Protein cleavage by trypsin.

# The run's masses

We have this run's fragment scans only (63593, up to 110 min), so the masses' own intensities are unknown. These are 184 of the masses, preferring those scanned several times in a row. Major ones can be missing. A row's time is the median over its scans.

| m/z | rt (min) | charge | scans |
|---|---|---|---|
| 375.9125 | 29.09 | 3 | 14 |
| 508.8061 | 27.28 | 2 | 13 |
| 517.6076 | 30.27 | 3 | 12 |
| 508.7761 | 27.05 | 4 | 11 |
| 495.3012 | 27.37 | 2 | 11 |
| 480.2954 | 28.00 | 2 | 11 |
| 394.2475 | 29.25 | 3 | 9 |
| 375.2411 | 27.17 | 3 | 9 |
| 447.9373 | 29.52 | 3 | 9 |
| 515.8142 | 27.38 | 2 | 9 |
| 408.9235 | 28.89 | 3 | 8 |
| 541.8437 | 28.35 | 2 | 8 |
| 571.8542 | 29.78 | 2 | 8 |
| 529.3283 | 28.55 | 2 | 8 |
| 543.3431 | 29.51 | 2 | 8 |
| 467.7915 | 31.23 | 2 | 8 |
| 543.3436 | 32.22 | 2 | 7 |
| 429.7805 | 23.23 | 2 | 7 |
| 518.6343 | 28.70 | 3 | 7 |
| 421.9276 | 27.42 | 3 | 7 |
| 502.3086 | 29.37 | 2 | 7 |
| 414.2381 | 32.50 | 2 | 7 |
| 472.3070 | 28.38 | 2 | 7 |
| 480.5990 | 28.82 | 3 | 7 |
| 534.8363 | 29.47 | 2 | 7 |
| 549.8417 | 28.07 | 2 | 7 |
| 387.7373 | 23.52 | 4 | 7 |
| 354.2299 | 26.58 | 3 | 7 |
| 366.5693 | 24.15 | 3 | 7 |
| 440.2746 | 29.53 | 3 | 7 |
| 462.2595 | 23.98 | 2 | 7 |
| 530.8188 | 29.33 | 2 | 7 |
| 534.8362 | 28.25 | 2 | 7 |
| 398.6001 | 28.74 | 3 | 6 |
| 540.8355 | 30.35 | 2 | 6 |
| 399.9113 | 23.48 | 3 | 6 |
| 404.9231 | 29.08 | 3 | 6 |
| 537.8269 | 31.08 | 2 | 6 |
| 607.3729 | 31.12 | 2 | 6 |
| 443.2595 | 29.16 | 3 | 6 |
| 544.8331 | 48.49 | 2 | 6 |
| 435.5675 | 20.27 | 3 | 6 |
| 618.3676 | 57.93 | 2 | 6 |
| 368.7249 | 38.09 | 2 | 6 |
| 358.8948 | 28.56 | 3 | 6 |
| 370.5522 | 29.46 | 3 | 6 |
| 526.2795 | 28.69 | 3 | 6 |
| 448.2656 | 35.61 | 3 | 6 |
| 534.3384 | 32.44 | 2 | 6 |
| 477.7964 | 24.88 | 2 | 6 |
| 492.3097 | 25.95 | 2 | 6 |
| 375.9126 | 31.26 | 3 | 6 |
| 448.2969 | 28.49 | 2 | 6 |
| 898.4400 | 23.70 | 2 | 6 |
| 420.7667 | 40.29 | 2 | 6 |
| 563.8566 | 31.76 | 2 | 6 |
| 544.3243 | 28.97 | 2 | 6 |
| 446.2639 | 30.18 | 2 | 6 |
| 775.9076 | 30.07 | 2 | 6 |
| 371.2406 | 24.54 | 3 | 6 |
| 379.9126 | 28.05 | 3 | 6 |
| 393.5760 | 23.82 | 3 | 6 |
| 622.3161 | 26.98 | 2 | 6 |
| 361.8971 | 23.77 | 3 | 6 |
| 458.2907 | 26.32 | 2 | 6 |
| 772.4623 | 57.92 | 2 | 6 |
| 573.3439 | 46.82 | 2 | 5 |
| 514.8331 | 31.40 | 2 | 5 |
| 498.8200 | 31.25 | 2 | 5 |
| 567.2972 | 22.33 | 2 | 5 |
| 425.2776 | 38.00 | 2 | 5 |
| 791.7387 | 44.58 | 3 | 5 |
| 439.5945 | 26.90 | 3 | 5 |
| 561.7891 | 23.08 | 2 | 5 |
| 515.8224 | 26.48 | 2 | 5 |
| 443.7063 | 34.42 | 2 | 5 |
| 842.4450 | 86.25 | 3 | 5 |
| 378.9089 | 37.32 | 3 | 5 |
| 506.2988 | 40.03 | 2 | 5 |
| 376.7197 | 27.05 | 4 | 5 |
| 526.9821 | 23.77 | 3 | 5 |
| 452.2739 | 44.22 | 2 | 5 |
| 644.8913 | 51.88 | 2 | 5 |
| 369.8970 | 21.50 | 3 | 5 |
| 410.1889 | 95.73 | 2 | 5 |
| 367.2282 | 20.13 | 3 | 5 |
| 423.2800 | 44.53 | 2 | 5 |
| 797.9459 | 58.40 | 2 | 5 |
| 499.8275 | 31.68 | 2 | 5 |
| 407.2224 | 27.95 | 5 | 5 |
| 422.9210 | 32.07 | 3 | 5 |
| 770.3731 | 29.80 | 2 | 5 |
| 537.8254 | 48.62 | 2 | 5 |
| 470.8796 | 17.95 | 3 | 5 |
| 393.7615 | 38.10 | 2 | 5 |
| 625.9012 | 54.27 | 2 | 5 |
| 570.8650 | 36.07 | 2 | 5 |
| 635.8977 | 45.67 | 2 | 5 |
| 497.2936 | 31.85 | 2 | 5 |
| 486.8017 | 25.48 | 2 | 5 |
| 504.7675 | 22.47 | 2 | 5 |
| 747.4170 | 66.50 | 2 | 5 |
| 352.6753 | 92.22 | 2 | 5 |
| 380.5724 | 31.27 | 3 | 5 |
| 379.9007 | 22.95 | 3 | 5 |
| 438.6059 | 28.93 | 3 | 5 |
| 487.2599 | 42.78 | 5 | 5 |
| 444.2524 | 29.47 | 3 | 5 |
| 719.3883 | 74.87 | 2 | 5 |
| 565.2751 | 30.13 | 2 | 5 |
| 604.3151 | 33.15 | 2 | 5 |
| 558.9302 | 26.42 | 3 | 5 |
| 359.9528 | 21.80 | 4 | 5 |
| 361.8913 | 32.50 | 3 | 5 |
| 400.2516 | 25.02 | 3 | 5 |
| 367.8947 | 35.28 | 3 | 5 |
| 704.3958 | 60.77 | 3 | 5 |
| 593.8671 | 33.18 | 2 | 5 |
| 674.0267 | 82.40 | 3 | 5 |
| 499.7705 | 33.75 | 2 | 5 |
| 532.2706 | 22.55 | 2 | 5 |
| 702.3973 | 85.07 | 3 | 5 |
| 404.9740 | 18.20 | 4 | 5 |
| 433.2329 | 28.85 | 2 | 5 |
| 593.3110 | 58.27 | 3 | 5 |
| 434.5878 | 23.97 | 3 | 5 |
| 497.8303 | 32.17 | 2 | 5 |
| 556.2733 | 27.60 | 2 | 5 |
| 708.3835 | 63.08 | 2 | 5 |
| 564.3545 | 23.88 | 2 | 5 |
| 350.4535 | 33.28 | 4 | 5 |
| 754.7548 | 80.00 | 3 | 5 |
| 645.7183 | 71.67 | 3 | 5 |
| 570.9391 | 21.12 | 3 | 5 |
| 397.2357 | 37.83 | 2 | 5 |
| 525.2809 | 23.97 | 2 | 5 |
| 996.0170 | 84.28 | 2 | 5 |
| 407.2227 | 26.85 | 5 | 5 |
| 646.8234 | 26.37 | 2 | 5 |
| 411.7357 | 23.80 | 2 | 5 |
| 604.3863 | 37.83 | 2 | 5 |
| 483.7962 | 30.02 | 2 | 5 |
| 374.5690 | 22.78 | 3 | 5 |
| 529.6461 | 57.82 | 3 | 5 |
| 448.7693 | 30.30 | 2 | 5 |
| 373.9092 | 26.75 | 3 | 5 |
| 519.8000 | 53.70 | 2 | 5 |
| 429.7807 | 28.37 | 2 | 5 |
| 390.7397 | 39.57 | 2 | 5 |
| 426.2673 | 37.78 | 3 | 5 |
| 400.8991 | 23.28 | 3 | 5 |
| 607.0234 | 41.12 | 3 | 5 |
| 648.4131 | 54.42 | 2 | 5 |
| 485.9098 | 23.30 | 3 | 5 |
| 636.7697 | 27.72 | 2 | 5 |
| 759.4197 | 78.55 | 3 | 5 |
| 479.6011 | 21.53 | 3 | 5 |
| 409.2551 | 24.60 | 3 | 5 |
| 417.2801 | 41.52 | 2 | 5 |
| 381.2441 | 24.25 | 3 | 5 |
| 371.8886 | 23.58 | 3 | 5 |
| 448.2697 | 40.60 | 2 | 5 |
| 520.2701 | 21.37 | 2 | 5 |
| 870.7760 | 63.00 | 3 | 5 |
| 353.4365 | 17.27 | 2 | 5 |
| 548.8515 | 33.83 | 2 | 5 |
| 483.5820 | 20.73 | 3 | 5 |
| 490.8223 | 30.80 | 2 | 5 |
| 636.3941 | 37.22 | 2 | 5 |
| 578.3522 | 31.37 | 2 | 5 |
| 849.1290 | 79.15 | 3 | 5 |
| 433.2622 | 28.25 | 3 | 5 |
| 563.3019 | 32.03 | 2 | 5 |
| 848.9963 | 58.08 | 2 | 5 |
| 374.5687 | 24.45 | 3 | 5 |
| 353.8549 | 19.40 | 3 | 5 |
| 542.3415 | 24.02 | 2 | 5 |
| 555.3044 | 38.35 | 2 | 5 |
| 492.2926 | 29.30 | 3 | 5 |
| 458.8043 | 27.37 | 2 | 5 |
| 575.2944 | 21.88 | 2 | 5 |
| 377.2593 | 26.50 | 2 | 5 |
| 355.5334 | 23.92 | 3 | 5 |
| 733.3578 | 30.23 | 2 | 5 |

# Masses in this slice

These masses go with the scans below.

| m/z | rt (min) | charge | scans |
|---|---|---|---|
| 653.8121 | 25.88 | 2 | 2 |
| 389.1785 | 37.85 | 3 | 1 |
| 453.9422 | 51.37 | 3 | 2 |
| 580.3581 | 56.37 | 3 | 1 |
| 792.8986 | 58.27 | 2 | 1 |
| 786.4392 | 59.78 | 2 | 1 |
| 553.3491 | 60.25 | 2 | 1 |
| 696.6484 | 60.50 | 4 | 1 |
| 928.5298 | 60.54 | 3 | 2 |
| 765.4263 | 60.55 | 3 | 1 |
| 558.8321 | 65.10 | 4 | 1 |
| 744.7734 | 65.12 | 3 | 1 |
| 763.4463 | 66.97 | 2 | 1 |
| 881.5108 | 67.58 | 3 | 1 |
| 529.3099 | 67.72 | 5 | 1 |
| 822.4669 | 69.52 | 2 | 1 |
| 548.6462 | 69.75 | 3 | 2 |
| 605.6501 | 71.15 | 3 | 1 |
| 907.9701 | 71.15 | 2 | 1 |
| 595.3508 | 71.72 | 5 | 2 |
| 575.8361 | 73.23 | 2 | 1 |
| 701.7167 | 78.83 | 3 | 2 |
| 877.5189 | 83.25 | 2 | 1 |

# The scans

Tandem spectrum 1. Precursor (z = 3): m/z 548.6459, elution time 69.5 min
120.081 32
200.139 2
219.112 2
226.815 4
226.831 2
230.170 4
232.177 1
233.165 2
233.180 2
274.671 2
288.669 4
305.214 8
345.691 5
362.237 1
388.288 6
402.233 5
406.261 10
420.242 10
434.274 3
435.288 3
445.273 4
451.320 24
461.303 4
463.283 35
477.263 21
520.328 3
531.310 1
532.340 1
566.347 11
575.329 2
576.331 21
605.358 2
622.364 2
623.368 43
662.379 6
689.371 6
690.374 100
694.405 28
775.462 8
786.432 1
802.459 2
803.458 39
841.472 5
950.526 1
Match: [TMTpro]-N[Deamidated]GVNLFAGDK[TMTpro], probability 99%
Fragment assignments: 690.374 is b4; 623.368 is y3; 803.458 is b5; 120.081 is Imm-F; 694.405 is y4; 451.320 is y1; 477.263 is b2; 576.331 is b3; 566.347 is y2; 420.242 is b1; 775.462 is a5; 305.214 is whole tag; 662.379 is a4; 841.472 is y5; 274.671 is y2-H2O++; 219.112 is FA internal; 575.329 is y8-H2O++; 605.358 is y3-H2O; 950.526 is b6; 786.432 is b5-NH3

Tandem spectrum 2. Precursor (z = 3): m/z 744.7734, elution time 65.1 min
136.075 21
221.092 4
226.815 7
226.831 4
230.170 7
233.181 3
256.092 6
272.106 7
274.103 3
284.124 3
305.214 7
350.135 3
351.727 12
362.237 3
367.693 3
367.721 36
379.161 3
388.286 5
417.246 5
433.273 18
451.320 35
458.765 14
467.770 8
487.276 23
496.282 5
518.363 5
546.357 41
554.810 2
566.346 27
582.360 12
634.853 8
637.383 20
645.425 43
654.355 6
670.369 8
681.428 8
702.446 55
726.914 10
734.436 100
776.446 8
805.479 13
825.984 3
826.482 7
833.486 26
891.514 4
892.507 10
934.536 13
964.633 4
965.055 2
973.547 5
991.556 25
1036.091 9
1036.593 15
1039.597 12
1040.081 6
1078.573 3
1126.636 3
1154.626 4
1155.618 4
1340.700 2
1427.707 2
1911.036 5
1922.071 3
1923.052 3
Match: [TMTpro]-ETGEK[TMTpro]DALVVMK[TMTpro], probability 90%
Fragment assignments: 451.320 is y1; 582.360 is y2; 726.914 is b8++; 776.446 is b9++; 681.428 is y3; 634.853 is b6++; 670.369 is b7++; 305.214 is whole tag; 825.984 is b10++
Probably co-isolated: [TMTpro]-GAIVGMTGYGESAPADK[TMTpro] (3+, m/z 744.73): 433.273 is b2; 546.357 is b3; 566.346 is y2; 637.383 is y3; 645.425 is b4; 702.446 is b5; 734.436 is y4; 805.479 is y5; 833.486 is b6; 892.507 is y6; 934.536 is b7; 991.556 is b8; 1078.573 is y8; 1154.626 is b9; 1427.707 is b12

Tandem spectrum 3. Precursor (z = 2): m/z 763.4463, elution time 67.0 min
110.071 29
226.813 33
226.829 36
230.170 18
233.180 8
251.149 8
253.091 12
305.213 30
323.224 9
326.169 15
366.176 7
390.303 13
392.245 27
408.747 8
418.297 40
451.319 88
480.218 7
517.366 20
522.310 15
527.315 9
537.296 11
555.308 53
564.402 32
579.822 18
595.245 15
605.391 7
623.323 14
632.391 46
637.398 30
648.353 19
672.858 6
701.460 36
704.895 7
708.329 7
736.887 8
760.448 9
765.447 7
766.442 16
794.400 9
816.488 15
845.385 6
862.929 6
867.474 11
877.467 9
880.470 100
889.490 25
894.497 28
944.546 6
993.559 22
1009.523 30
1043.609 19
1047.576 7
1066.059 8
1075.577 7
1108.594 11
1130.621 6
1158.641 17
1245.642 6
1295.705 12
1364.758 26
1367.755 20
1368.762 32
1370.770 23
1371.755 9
Match: [TMTpro]-LVN[Deamidated]QEWK[TMTpro], probability 99%
Fragment assignments: 451.319 is y1; 632.391 is b3; 418.297 is b1; 305.213 is whole tag; 637.398 is y2; 1009.523 is y5; 894.497 is y4; 889.490 is b5; 517.366 is b2; 766.442 is y3; 390.303 is a1; 1108.594 is y6; 877.467 is y4-NH3; 760.448 is b4; 1075.577 is b6; 1047.576 is a6

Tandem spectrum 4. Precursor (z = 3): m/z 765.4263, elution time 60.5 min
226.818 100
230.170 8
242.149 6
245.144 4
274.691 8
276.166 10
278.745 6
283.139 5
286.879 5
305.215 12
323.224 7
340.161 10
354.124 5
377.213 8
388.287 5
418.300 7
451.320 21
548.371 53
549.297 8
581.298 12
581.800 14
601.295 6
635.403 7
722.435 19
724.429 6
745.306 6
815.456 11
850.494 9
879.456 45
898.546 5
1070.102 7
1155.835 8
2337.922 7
Match: [TMTpro]-LM[Oxidation]EANPNAGIIQSSPK[TMTpro], probability 90%
Fragment assignments: 548.371 is y2; 879.456 is b5; 451.320 is y1; 722.435 is y4; 305.215 is whole tag; 815.456 is b5-CH4SO; 340.161 is PNAG internal; 850.494 is y5; 274.691 is y2++; 635.403 is y3; 418.300 is b1; 242.149 is AGI internal; 283.139 is ANP internal

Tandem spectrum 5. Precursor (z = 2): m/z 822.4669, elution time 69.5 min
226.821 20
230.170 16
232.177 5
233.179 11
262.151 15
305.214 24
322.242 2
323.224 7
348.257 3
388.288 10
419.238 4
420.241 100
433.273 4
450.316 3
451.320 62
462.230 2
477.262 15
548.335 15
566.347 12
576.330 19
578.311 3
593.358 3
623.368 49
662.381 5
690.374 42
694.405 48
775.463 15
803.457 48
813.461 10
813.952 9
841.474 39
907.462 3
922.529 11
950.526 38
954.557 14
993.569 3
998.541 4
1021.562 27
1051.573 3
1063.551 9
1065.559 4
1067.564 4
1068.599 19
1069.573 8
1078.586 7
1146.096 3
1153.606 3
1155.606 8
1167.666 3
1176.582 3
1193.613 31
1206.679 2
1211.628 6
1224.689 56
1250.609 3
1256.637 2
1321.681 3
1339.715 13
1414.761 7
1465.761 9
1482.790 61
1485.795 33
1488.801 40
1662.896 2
Same neutral mass as scan 1, at another charge and at about the same time. Shared peaks include that scan's b4, b5, b6, y1, y2, y3, y4 and y5.
Match: [TMTpro]-N[Deamidated]GVNLFAGDK[TMTpro], probability 99%
Fragment assignments: 420.241 is b1; 451.320 is y1; 1224.689 is y9; 623.368 is y3; 803.457 is b5; 694.405 is y4; 690.374 is b4; 841.474 is y5; 950.526 is b6; 1193.613 is b9; 1021.562 is b7; 305.214 is whole tag; 576.330 is b3; 1068.599 is y7; 775.463 is a5; 548.335 is a3; 477.262 is b2; 954.557 is y6; 566.347 is y2; 922.529 is a6; 813.461 is p-H2O++; 813.952 is p-NH3++; 1078.586 is b8; 662.381 is a4; 1167.666 is y8; 1051.573 is y7-NH3; 1176.582 is b9-NH3; 993.569 is a7; 1206.679 is y9-H2O

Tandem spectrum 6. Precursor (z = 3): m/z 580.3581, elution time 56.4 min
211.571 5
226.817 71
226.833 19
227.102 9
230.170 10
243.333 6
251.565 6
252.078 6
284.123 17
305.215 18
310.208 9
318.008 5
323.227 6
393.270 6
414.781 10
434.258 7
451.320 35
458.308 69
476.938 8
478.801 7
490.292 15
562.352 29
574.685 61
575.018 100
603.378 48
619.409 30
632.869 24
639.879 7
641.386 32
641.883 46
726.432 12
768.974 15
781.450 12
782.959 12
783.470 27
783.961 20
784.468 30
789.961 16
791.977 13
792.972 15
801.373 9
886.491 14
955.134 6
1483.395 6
Match: [TMTpro]-RPIREPIDLGIR, probability 45% or [TMTpro]-RPIREPLDLGIR, probability 45%
I/L variants: identical fragment masses.
Fragment assignments under the best match: 575.018 is p-NH3+++ iso1; 458.308 is y4; 574.685 is p-NH3+++; 641.883 is b8++ iso1; 641.386 is b8++; 783.470 is y7; 632.869 is b8-NH3++; 305.215 is whole tag; 726.432 is b10++; 639.879 is y11++; 478.801 is b5++

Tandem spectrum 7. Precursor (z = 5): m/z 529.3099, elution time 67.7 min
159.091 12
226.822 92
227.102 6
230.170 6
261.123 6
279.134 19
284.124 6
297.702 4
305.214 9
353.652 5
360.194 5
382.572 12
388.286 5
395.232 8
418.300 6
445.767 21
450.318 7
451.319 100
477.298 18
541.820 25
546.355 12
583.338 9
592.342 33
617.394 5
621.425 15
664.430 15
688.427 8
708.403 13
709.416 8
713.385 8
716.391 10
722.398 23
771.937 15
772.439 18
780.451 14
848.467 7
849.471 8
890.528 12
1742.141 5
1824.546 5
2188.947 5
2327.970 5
Match: [TMTpro]-TDK[TMTpro]ETPYVPIPEGGVK[TMTpro], probability 99%
Fragment assignments: 451.319 is y1; 592.342 is b5++; 541.820 is b4++; 722.398 is b7++; 445.767 is y6++; 477.298 is b3++; 772.439 is y12-NH3++; 664.430 is y4; 771.937 is b8++; 890.528 is y6; 583.338 is b5-H2O++; 305.214 is whole tag; 284.124 is PEG internal; 261.123 is PY internal; 227.102 is PE internal; 360.194 is PYV internal

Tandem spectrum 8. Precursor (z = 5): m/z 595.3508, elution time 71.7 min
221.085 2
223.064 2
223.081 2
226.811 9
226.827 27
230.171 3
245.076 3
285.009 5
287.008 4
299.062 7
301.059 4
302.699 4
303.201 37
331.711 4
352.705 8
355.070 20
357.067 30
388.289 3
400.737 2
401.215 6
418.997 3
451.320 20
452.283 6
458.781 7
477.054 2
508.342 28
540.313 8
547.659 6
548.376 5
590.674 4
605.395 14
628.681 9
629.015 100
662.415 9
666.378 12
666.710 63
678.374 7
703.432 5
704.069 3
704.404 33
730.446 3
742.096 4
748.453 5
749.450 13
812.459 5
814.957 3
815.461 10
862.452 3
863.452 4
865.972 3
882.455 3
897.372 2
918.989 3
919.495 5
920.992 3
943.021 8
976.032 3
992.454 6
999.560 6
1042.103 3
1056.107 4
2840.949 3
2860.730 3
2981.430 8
Match: [TMTpro]-RQDLVYEK[TMTpro]EDLLISGPGK[TMTpro], probability 99%
Fragment assignments: 629.015 is b10+++; 666.710 is b11+++; 303.201 is y3++; 704.404 is b3; 508.342 is y2; 451.320 is y1; 605.395 is y3; 749.450 is y5; 662.415 is y4; 943.021 is b10++; 540.313 is b6++; 352.705 is b3++; 458.781 is b5++; 547.659 is b8+++; 999.560 is b11++; 590.674 is b9+++; 742.096 is b13+++; 1056.107 is b12++; 331.711 is y4++; 245.076 is ED internal; 400.737 is b4-NH3++

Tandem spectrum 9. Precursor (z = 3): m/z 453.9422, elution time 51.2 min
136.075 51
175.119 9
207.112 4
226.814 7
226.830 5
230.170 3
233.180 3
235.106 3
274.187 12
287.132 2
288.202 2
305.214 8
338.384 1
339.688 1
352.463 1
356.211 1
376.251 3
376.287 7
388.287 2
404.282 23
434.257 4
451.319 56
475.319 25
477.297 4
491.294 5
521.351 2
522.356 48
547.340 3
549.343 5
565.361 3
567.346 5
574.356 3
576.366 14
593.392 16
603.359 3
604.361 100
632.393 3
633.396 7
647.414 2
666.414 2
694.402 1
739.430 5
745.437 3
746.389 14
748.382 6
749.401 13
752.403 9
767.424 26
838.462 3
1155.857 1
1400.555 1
Match: [TMTpro]-VAEYAAK[TMTpro], probability 98%
Fragment assignments: 604.361 is b3; 451.319 is y1; 136.075 is Imm-Y; 522.356 is y2; 767.424 is b4; 475.319 is b2; 404.282 is b1; 593.392 is y3; 576.366 is a3; 305.214 is whole tag; 376.287 is a1; 739.430 is y4-NH3; 207.112 is YA-CO internal; 838.462 is b5; 235.106 is YA internal

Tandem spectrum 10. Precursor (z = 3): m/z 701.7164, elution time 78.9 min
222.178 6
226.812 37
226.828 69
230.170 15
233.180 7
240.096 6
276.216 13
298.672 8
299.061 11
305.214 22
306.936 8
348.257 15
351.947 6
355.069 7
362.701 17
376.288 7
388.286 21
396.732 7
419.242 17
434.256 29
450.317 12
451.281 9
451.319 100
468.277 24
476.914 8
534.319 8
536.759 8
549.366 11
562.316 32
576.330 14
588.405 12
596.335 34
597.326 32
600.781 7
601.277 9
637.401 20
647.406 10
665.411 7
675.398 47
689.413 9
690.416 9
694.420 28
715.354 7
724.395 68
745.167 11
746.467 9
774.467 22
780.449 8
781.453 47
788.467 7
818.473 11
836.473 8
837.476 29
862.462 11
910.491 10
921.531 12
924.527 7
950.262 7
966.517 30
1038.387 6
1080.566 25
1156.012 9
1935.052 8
Match: [TMTpro]-YQQLENLESGWK[TMTpro], probability 99%
Fragment assignments: 451.319 is y1; 724.395 is b3; 781.453 is y4; 596.335 is b2; 966.517 is b5; 837.476 is b4; 694.420 is y3; 1080.566 is b6; 468.277 is b1; 305.214 is whole tag; 637.401 is y2; 910.491 is y5

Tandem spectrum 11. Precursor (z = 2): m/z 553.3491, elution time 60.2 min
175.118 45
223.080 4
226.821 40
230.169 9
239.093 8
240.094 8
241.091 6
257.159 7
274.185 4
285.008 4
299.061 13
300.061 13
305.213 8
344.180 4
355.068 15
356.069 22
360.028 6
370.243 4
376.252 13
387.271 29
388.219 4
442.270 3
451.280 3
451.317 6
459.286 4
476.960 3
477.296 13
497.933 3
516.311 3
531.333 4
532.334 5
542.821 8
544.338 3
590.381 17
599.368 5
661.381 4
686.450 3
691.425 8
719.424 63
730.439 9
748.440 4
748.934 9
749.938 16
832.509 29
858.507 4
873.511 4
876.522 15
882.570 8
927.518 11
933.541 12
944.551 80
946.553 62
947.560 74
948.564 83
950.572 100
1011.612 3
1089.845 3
Match: [TMTpro]-ATLELVR, probability 99%
Fragment assignments: 719.424 is b4; 175.118 is y1; 832.509 is b5; 387.271 is y3; 590.381 is b3; 477.296 is b2; 376.252 is b1; 730.439 is y6; 305.213 is whole tag; 691.425 is a4; 257.159 is y2-NH3; 459.286 is b2-H2O; 344.180 is TLE internal; 274.185 is y2; 370.243 is y3-NH3; 516.311 is y4; 544.338 is p-H2O++

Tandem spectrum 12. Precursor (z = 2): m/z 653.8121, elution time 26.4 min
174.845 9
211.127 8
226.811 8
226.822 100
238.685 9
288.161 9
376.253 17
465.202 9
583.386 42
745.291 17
Match: unknown

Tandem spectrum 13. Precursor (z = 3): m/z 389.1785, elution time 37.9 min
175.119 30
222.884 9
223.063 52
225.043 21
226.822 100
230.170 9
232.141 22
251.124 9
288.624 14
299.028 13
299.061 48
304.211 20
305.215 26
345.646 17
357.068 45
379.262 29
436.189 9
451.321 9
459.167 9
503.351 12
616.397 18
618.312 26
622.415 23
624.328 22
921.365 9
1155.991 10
Match: not identified

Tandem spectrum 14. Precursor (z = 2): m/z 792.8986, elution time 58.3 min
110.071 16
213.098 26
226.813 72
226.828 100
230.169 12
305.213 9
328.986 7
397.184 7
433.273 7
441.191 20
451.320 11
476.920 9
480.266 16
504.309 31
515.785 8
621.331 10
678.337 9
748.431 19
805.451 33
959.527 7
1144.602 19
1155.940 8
Match: [TMTpro]-AGAPFGPGANPMHG, probability 99%
Fragment assignments: 805.451 is b6; 504.309 is b3; 213.098 is y2; 441.191 is y4; 748.431 is b5; 1144.602 is b10; 110.071 is Imm-H; 305.213 is whole tag; 959.527 is b8; 433.273 is b2

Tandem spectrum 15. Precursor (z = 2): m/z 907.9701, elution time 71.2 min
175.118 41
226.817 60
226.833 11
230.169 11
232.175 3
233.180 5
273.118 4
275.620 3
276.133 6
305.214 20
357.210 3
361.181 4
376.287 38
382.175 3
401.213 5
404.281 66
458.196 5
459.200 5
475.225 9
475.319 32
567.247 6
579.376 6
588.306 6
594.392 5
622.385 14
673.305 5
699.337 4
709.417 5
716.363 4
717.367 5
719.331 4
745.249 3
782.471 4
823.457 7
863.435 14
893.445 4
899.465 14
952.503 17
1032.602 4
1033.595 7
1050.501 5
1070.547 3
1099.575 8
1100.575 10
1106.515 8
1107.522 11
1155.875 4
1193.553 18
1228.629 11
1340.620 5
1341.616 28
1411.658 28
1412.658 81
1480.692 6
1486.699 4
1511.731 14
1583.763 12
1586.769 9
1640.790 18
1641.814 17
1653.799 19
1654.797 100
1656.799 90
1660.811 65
Match: [TMTpro]-VAFSGGEFQLNADR, probability 99%
Fragment assignments: 404.281 is b1; 175.118 is y1; 376.287 is a1; 475.319 is b2; 1411.658 is y13; 305.214 is whole tag; 1193.553 is y11; 952.503 is b7; 863.435 is y7; 622.385 is b3; 1107.522 is y10 iso1; 1100.575 is b8 iso1; 475.225 is y4; 1106.515 is y10; 1099.575 is b8; 823.457 is b6; 588.306 is y5; 709.417 is b4; 594.392 is a3; 1340.620 is y12; 458.196 is y4-NH3; 699.337 is y6-NH3; 273.118 is y2-NH3; 716.363 is y6; 361.181 is y3

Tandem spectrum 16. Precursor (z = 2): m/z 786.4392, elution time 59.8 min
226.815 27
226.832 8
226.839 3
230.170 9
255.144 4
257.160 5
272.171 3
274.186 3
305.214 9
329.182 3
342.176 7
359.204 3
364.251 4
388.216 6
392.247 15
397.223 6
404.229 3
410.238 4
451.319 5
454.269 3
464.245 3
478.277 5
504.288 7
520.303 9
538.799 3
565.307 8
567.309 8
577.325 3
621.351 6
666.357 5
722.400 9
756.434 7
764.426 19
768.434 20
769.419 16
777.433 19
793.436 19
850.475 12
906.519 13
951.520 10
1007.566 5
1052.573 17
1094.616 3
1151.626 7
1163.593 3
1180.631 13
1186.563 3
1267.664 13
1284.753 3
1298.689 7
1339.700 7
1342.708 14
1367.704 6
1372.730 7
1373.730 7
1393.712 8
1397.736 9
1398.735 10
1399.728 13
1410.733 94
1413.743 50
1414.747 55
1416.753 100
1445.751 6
Match: [TMTpro]-SQTTALTSGFVR, probability 99%
Fragment assignments: 777.433 is p-H2O++; 793.436 is b5; 1052.573 is y10; 392.247 is b1; 1180.631 is y11; 906.519 is b6; 850.475 is y8; 951.520 is y9; 722.400 is b4; 305.214 is whole tag; 520.303 is b2; 565.307 is y5; 1151.626 is b9; 1298.689 is b10; 621.351 is b3; 1007.566 is b7; 257.160 is y2-NH3; 666.357 is y6; 478.277 is y4; 364.251 is a1; 404.229 is y3-NH3; 274.186 is y2; 1163.593 is y11-NH3

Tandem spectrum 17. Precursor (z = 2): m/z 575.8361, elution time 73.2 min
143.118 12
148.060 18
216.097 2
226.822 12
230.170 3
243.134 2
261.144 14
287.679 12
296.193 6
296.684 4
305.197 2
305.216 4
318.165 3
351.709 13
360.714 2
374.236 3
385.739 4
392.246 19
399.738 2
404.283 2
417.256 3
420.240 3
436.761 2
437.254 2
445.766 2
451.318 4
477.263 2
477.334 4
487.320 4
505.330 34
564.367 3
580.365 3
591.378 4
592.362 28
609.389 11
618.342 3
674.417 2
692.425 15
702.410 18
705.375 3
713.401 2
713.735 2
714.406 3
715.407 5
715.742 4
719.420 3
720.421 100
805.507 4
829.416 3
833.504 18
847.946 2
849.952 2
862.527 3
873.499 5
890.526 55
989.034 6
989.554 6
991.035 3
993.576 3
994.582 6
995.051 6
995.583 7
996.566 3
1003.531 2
Match: [TMTpro]-SLSQLGLE, probability 99%
Fragment assignments: 720.421 is b4; 890.526 is b6; 505.330 is b2; 592.362 is b3; 392.246 is b1; 702.410 is b4-H2O; 148.060 is y1; 833.504 is b5; 692.425 is a4; 261.144 is y2; 873.499 is b6-NH3; 805.507 is a5; 305.216 is whole tag; 487.320 is b2-H2O; 477.334 is a2; 564.367 is a3; 318.165 is y3; 862.527 is a6; 216.097 is SQ internal; 243.134 is y2-H2O

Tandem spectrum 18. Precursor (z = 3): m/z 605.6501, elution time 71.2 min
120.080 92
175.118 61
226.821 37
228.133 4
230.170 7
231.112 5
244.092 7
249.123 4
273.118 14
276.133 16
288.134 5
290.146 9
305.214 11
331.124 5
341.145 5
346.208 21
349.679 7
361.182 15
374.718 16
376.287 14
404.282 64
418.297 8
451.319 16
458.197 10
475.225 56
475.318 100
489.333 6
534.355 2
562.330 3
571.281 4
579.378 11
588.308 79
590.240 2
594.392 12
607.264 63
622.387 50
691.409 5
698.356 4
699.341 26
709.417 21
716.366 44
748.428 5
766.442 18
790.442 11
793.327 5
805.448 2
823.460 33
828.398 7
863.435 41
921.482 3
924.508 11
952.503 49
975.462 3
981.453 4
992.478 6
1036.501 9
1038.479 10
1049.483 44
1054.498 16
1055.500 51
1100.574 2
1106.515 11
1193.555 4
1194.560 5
Same neutral mass as scan 15, at another charge and at about the same time. Recurring here: that scan's y1, y3, y4, y5, y6, y7, y10 and y11.
Match: [TMTpro]-VAFSGGEFQLNADR, probability 99%
Fragment assignments: 475.318 is b2; 120.080 is Imm-F; 588.308 is y5; 404.282 is b1; 175.118 is y1; 475.225 is y4; 622.387 is b3; 952.503 is b7; 716.366 is y6; 863.435 is y7; 823.460 is b6; 699.341 is y6-NH3; 709.417 is b4; 766.442 is b5; 276.133 is FQ internal; 361.182 is y3; 376.287 is a1; 273.118 is y2-NH3; 594.392 is a3; 924.508 is a7; 305.214 is whole tag; 1106.515 is y10; 458.197 is y4-NH3; 290.146 is y2; 244.092 is GGE internal; 349.679 is y6-H2O++; 992.478 is y8; 331.124 is SGGE internal; 1194.560 is y11 iso1; 748.428 is b5-H2O; 691.409 is b4-H2O; 698.356 is y6-H2O; 571.281 is y5-NH3; 1193.555 is y11; 228.133 is LN internal; 805.448 is b6-H2O

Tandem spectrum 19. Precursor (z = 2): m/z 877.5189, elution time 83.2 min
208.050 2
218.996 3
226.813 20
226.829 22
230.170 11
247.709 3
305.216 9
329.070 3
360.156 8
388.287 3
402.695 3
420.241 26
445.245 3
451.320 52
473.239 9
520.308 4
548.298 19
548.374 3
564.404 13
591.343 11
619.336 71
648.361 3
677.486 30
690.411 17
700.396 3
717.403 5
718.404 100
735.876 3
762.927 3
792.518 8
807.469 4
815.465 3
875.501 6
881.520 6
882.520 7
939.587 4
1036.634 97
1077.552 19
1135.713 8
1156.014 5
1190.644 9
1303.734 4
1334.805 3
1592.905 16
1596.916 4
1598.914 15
Match: [TMTpro]-DQAVPFDLIK[TMTpro], probability 99%
Fragment assignments: 718.404 is b4; 1036.634 is y6; 619.336 is b3; 451.320 is y1; 677.486 is y3; 420.241 is b1; 548.298 is b2; 1077.552 is b7; 690.411 is a4; 564.404 is y2; 591.343 is a3; 473.239 is PFDL internal; 1190.644 is b8; 305.216 is whole tag; 1135.713 is y7; 792.518 is y4; 360.156 is PFD internal; 1303.734 is b9; 520.308 is a2; 939.587 is y5; 700.396 is b4-H2O; 1334.805 is y9; 815.465 is b5

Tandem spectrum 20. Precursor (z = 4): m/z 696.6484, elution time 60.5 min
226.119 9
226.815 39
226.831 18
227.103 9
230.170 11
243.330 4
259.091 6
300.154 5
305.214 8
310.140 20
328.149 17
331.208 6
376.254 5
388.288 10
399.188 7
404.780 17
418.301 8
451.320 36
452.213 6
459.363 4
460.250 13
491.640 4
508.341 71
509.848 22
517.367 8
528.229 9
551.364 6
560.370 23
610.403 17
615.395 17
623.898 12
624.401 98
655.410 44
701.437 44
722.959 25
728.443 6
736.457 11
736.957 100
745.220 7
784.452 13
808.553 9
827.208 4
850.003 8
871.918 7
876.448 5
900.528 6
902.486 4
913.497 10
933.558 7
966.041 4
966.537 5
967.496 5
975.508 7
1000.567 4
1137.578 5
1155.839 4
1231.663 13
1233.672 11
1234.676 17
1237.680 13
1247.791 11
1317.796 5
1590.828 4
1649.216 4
Match: [TMTpro]-AK[TMTpro]PITQPGAPETAEEFGK[TMTpro], probability 99%
Fragment assignments: 736.957 is b9++; 624.401 is b6++; 508.341 is y2; 701.437 is b8++; 655.410 is y3; 451.320 is y1; 560.370 is b5++; 509.848 is b4++; 310.140 is PET-H2O internal; 404.780 is b2++; 328.149 is PET internal; 615.395 is b6-H2O++; 784.452 is y4; 1247.791 is b6; 913.497 is y5; 808.553 is b2; 226.119 is QP internal; 528.229 is PETAE internal; 227.103 is PE internal; 305.214 is whole tag; 850.003 is b11++; 399.188 is APET internal; 551.364 is b5-H2O++; 900.528 is b12++; 452.213 is PGAPE internal; 259.091 is EE internal; 728.443 is b9-NH3++; 376.254 is b1; 967.496 is y6-NH3; 1000.567 is b14++
Probably co-isolated: [TMTpro]-LVITSDEGVR (2+, m/z 696.90): 331.208 is y3; 460.250 is y4; 517.367 is b2; 933.558 is b6; 975.508 is y9

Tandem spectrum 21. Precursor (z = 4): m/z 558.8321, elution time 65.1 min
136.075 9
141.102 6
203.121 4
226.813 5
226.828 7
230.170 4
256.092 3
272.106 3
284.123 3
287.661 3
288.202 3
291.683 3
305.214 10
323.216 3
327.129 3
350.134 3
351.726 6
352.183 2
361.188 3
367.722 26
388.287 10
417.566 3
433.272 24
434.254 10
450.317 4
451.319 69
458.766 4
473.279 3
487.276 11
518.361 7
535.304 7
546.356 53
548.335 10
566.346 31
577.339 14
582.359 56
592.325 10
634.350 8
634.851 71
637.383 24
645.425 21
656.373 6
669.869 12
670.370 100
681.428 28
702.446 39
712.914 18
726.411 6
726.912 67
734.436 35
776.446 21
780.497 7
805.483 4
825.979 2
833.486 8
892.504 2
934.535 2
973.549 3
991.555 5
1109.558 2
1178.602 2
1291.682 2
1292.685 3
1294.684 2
Same neutral mass as scan 2, at another charge and at about the same time. Shared peaks include that scan's b6++, b7++, b8++, b9++, b10++, y1, y2 and y3.
Match: [TMTpro]-ETGEK[TMTpro]DALVVMK[TMTpro], probability 99%
Fragment assignments: 670.370 is b7++; 634.851 is b6++; 451.319 is y1; 726.912 is b8++; 582.359 is y2; 681.428 is y3; 776.446 is b9++; 577.339 is b5++; 434.254 is b1; 592.325 is b3; 305.214 is whole tag; 548.335 is K[TMTpro]D internal; 780.497 is y4; 535.304 is b2; 291.683 is y2++; 825.979 is b10++
Probably co-isolated: [TMTpro]-GAIVGMTGYGESAPADK[TMTpro] (4+, m/z 558.80): 433.272 is b2; 546.356 is b3; 566.346 is y2; 637.383 is y3; 645.425 is b4; 702.446 is b5; 734.436 is y4; 833.486 is b6; 892.504 is y6; 934.535 is b7; 991.555 is b8

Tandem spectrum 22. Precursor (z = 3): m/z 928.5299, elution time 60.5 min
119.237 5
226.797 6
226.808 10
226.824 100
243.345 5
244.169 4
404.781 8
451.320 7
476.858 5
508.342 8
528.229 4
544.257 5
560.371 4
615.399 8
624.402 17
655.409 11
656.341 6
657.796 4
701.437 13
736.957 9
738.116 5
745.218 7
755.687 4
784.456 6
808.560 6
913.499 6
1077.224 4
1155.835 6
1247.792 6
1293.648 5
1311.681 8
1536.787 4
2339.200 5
Same neutral mass as scan 20, in a different charge state and at about the same time. Recurring here: that scan's b6++, b8++, b9++, y1, y2, y3, y4 and y5.
Match: [TMTpro]-AK[TMTpro]PITQPGAPETAEEFGK[TMTpro], probability 99%
Fragment assignments: 624.402 is b6++; 701.437 is b8++; 655.409 is y3; 736.957 is b9++; 508.342 is y2; 615.399 is b6-H2O++; 1311.681 is y9; 404.781 is b2++; 451.320 is y1; 913.499 is y5; 784.456 is y4; 808.560 is b2; 656.341 is y9++; 1247.792 is b6; 560.371 is b5++; 1536.787 is y12; 528.229 is PETAE internal

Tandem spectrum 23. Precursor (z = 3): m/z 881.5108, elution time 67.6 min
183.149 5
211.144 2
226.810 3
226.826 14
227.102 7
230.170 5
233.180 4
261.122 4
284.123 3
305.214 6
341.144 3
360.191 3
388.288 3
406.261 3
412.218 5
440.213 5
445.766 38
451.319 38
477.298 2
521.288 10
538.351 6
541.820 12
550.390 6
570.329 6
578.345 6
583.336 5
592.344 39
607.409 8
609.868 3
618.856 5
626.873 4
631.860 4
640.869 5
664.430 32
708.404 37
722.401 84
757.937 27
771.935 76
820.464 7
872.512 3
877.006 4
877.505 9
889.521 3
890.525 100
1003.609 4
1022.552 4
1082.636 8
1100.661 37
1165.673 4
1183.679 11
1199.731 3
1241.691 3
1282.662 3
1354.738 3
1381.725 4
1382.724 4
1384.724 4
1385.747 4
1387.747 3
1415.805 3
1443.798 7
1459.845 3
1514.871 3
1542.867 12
The same neutral mass as scan 7, in a different charge state and at about the same time. Recurring here: that scan's b4++, b5++, b7++, b8++, y1, y4, y6 and y6++.
Match: [TMTpro]-TDK[TMTpro]ETPYVPIPEGGVK[TMTpro], probability 99%
Fragment assignments: 890.525 is y6; 722.401 is b7++; 771.935 is b8++; 592.344 is b5++; 451.319 is y1; 445.766 is y6++; 1100.661 is y8; 664.430 is y4; 541.820 is b4++; 1542.867 is b8; 1183.679 is b5; 521.288 is b2; 607.409 is y3; 1082.636 is b4; 820.464 is b9++; 1443.798 is b7; 227.102 is PE internal; 305.214 is whole tag; 550.390 is y2; 570.329 is PYVPI internal; 183.149 is PI-CO internal; 640.869 is b6++; 440.213 is PEGGV internal; 583.336 is b5-H2O++; 1003.609 is y7; 877.006 is b10++; 261.122 is PY internal; 1165.673 is b5-H2O; 631.860 is b6-H2O++; 341.144 is PEGG internal; 872.512 is y6-H2O; 1415.805 is a7; 1514.871 is a8; 1459.845 is y11; 360.191 is PYV internal; 1199.731 is y9; 406.261 is b1; 284.123 is PEG internal; 211.144 is PI internal; 477.298 is b3++

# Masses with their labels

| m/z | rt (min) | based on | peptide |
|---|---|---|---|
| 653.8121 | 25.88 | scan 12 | unknown |
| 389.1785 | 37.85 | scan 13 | unknown |
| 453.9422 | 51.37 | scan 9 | [TMTpro]-VAEYAAK[TMTpro] |
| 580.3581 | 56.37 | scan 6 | [TMTpro]-RPIREPIDLGIR (I or L uncertain) |
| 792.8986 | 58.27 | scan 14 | [TMTpro]-AGAPFGPGANPMHG |
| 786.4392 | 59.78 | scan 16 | [TMTpro]-SQTTALTSGFVR |
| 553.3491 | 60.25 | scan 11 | [TMTpro]-ATLELVR |
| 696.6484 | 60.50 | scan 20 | [TMTpro]-AK[TMTpro]PITQPGAPETAEEFGK[TMTpro] |
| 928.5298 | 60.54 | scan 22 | [TMTpro]-AK[TMTpro]PITQPGAPETAEEFGK[TMTpro] |
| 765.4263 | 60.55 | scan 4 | [TMTpro]-LM[Oxidation]EANPNAGIIQSSPK[TMTpro] |
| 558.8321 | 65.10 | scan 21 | [TMTpro]-ETGEK[TMTpro]DALVVMK[TMTpro] |
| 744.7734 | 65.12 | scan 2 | [TMTpro]-ETGEK[TMTpro]DALVVMK[TMTpro] |
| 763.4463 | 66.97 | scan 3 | [TMTpro]-LVN[Deamidated]QEWK[TMTpro] |
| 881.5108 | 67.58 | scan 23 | [TMTpro]-TDK[TMTpro]ETPYVPIPEGGVK[TMTpro] |
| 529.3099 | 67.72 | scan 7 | [TMTpro]-TDK[TMTpro]ETPYVPIPEGGVK[TMTpro] |
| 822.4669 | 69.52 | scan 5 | [TMTpro]-N[Deamidated]GVNLFAGDK[TMTpro] |
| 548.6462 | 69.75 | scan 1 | [TMTpro]-N[Deamidated]GVNLFAGDK[TMTpro] |
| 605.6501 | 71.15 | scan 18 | [TMTpro]-VAFSGGEFQLNADR |
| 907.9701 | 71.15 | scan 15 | [TMTpro]-VAFSGGEFQLNADR |
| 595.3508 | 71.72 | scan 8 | [TMTpro]-RQDLVYEK[TMTpro]EDLLISGPGK[TMTpro] |
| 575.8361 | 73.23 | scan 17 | [TMTpro]-SLSQLGLE |
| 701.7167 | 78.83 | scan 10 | [TMTpro]-YQQLENLESGWK[TMTpro] |
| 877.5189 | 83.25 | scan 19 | [TMTpro]-DQAVPFDLIK[TMTpro] |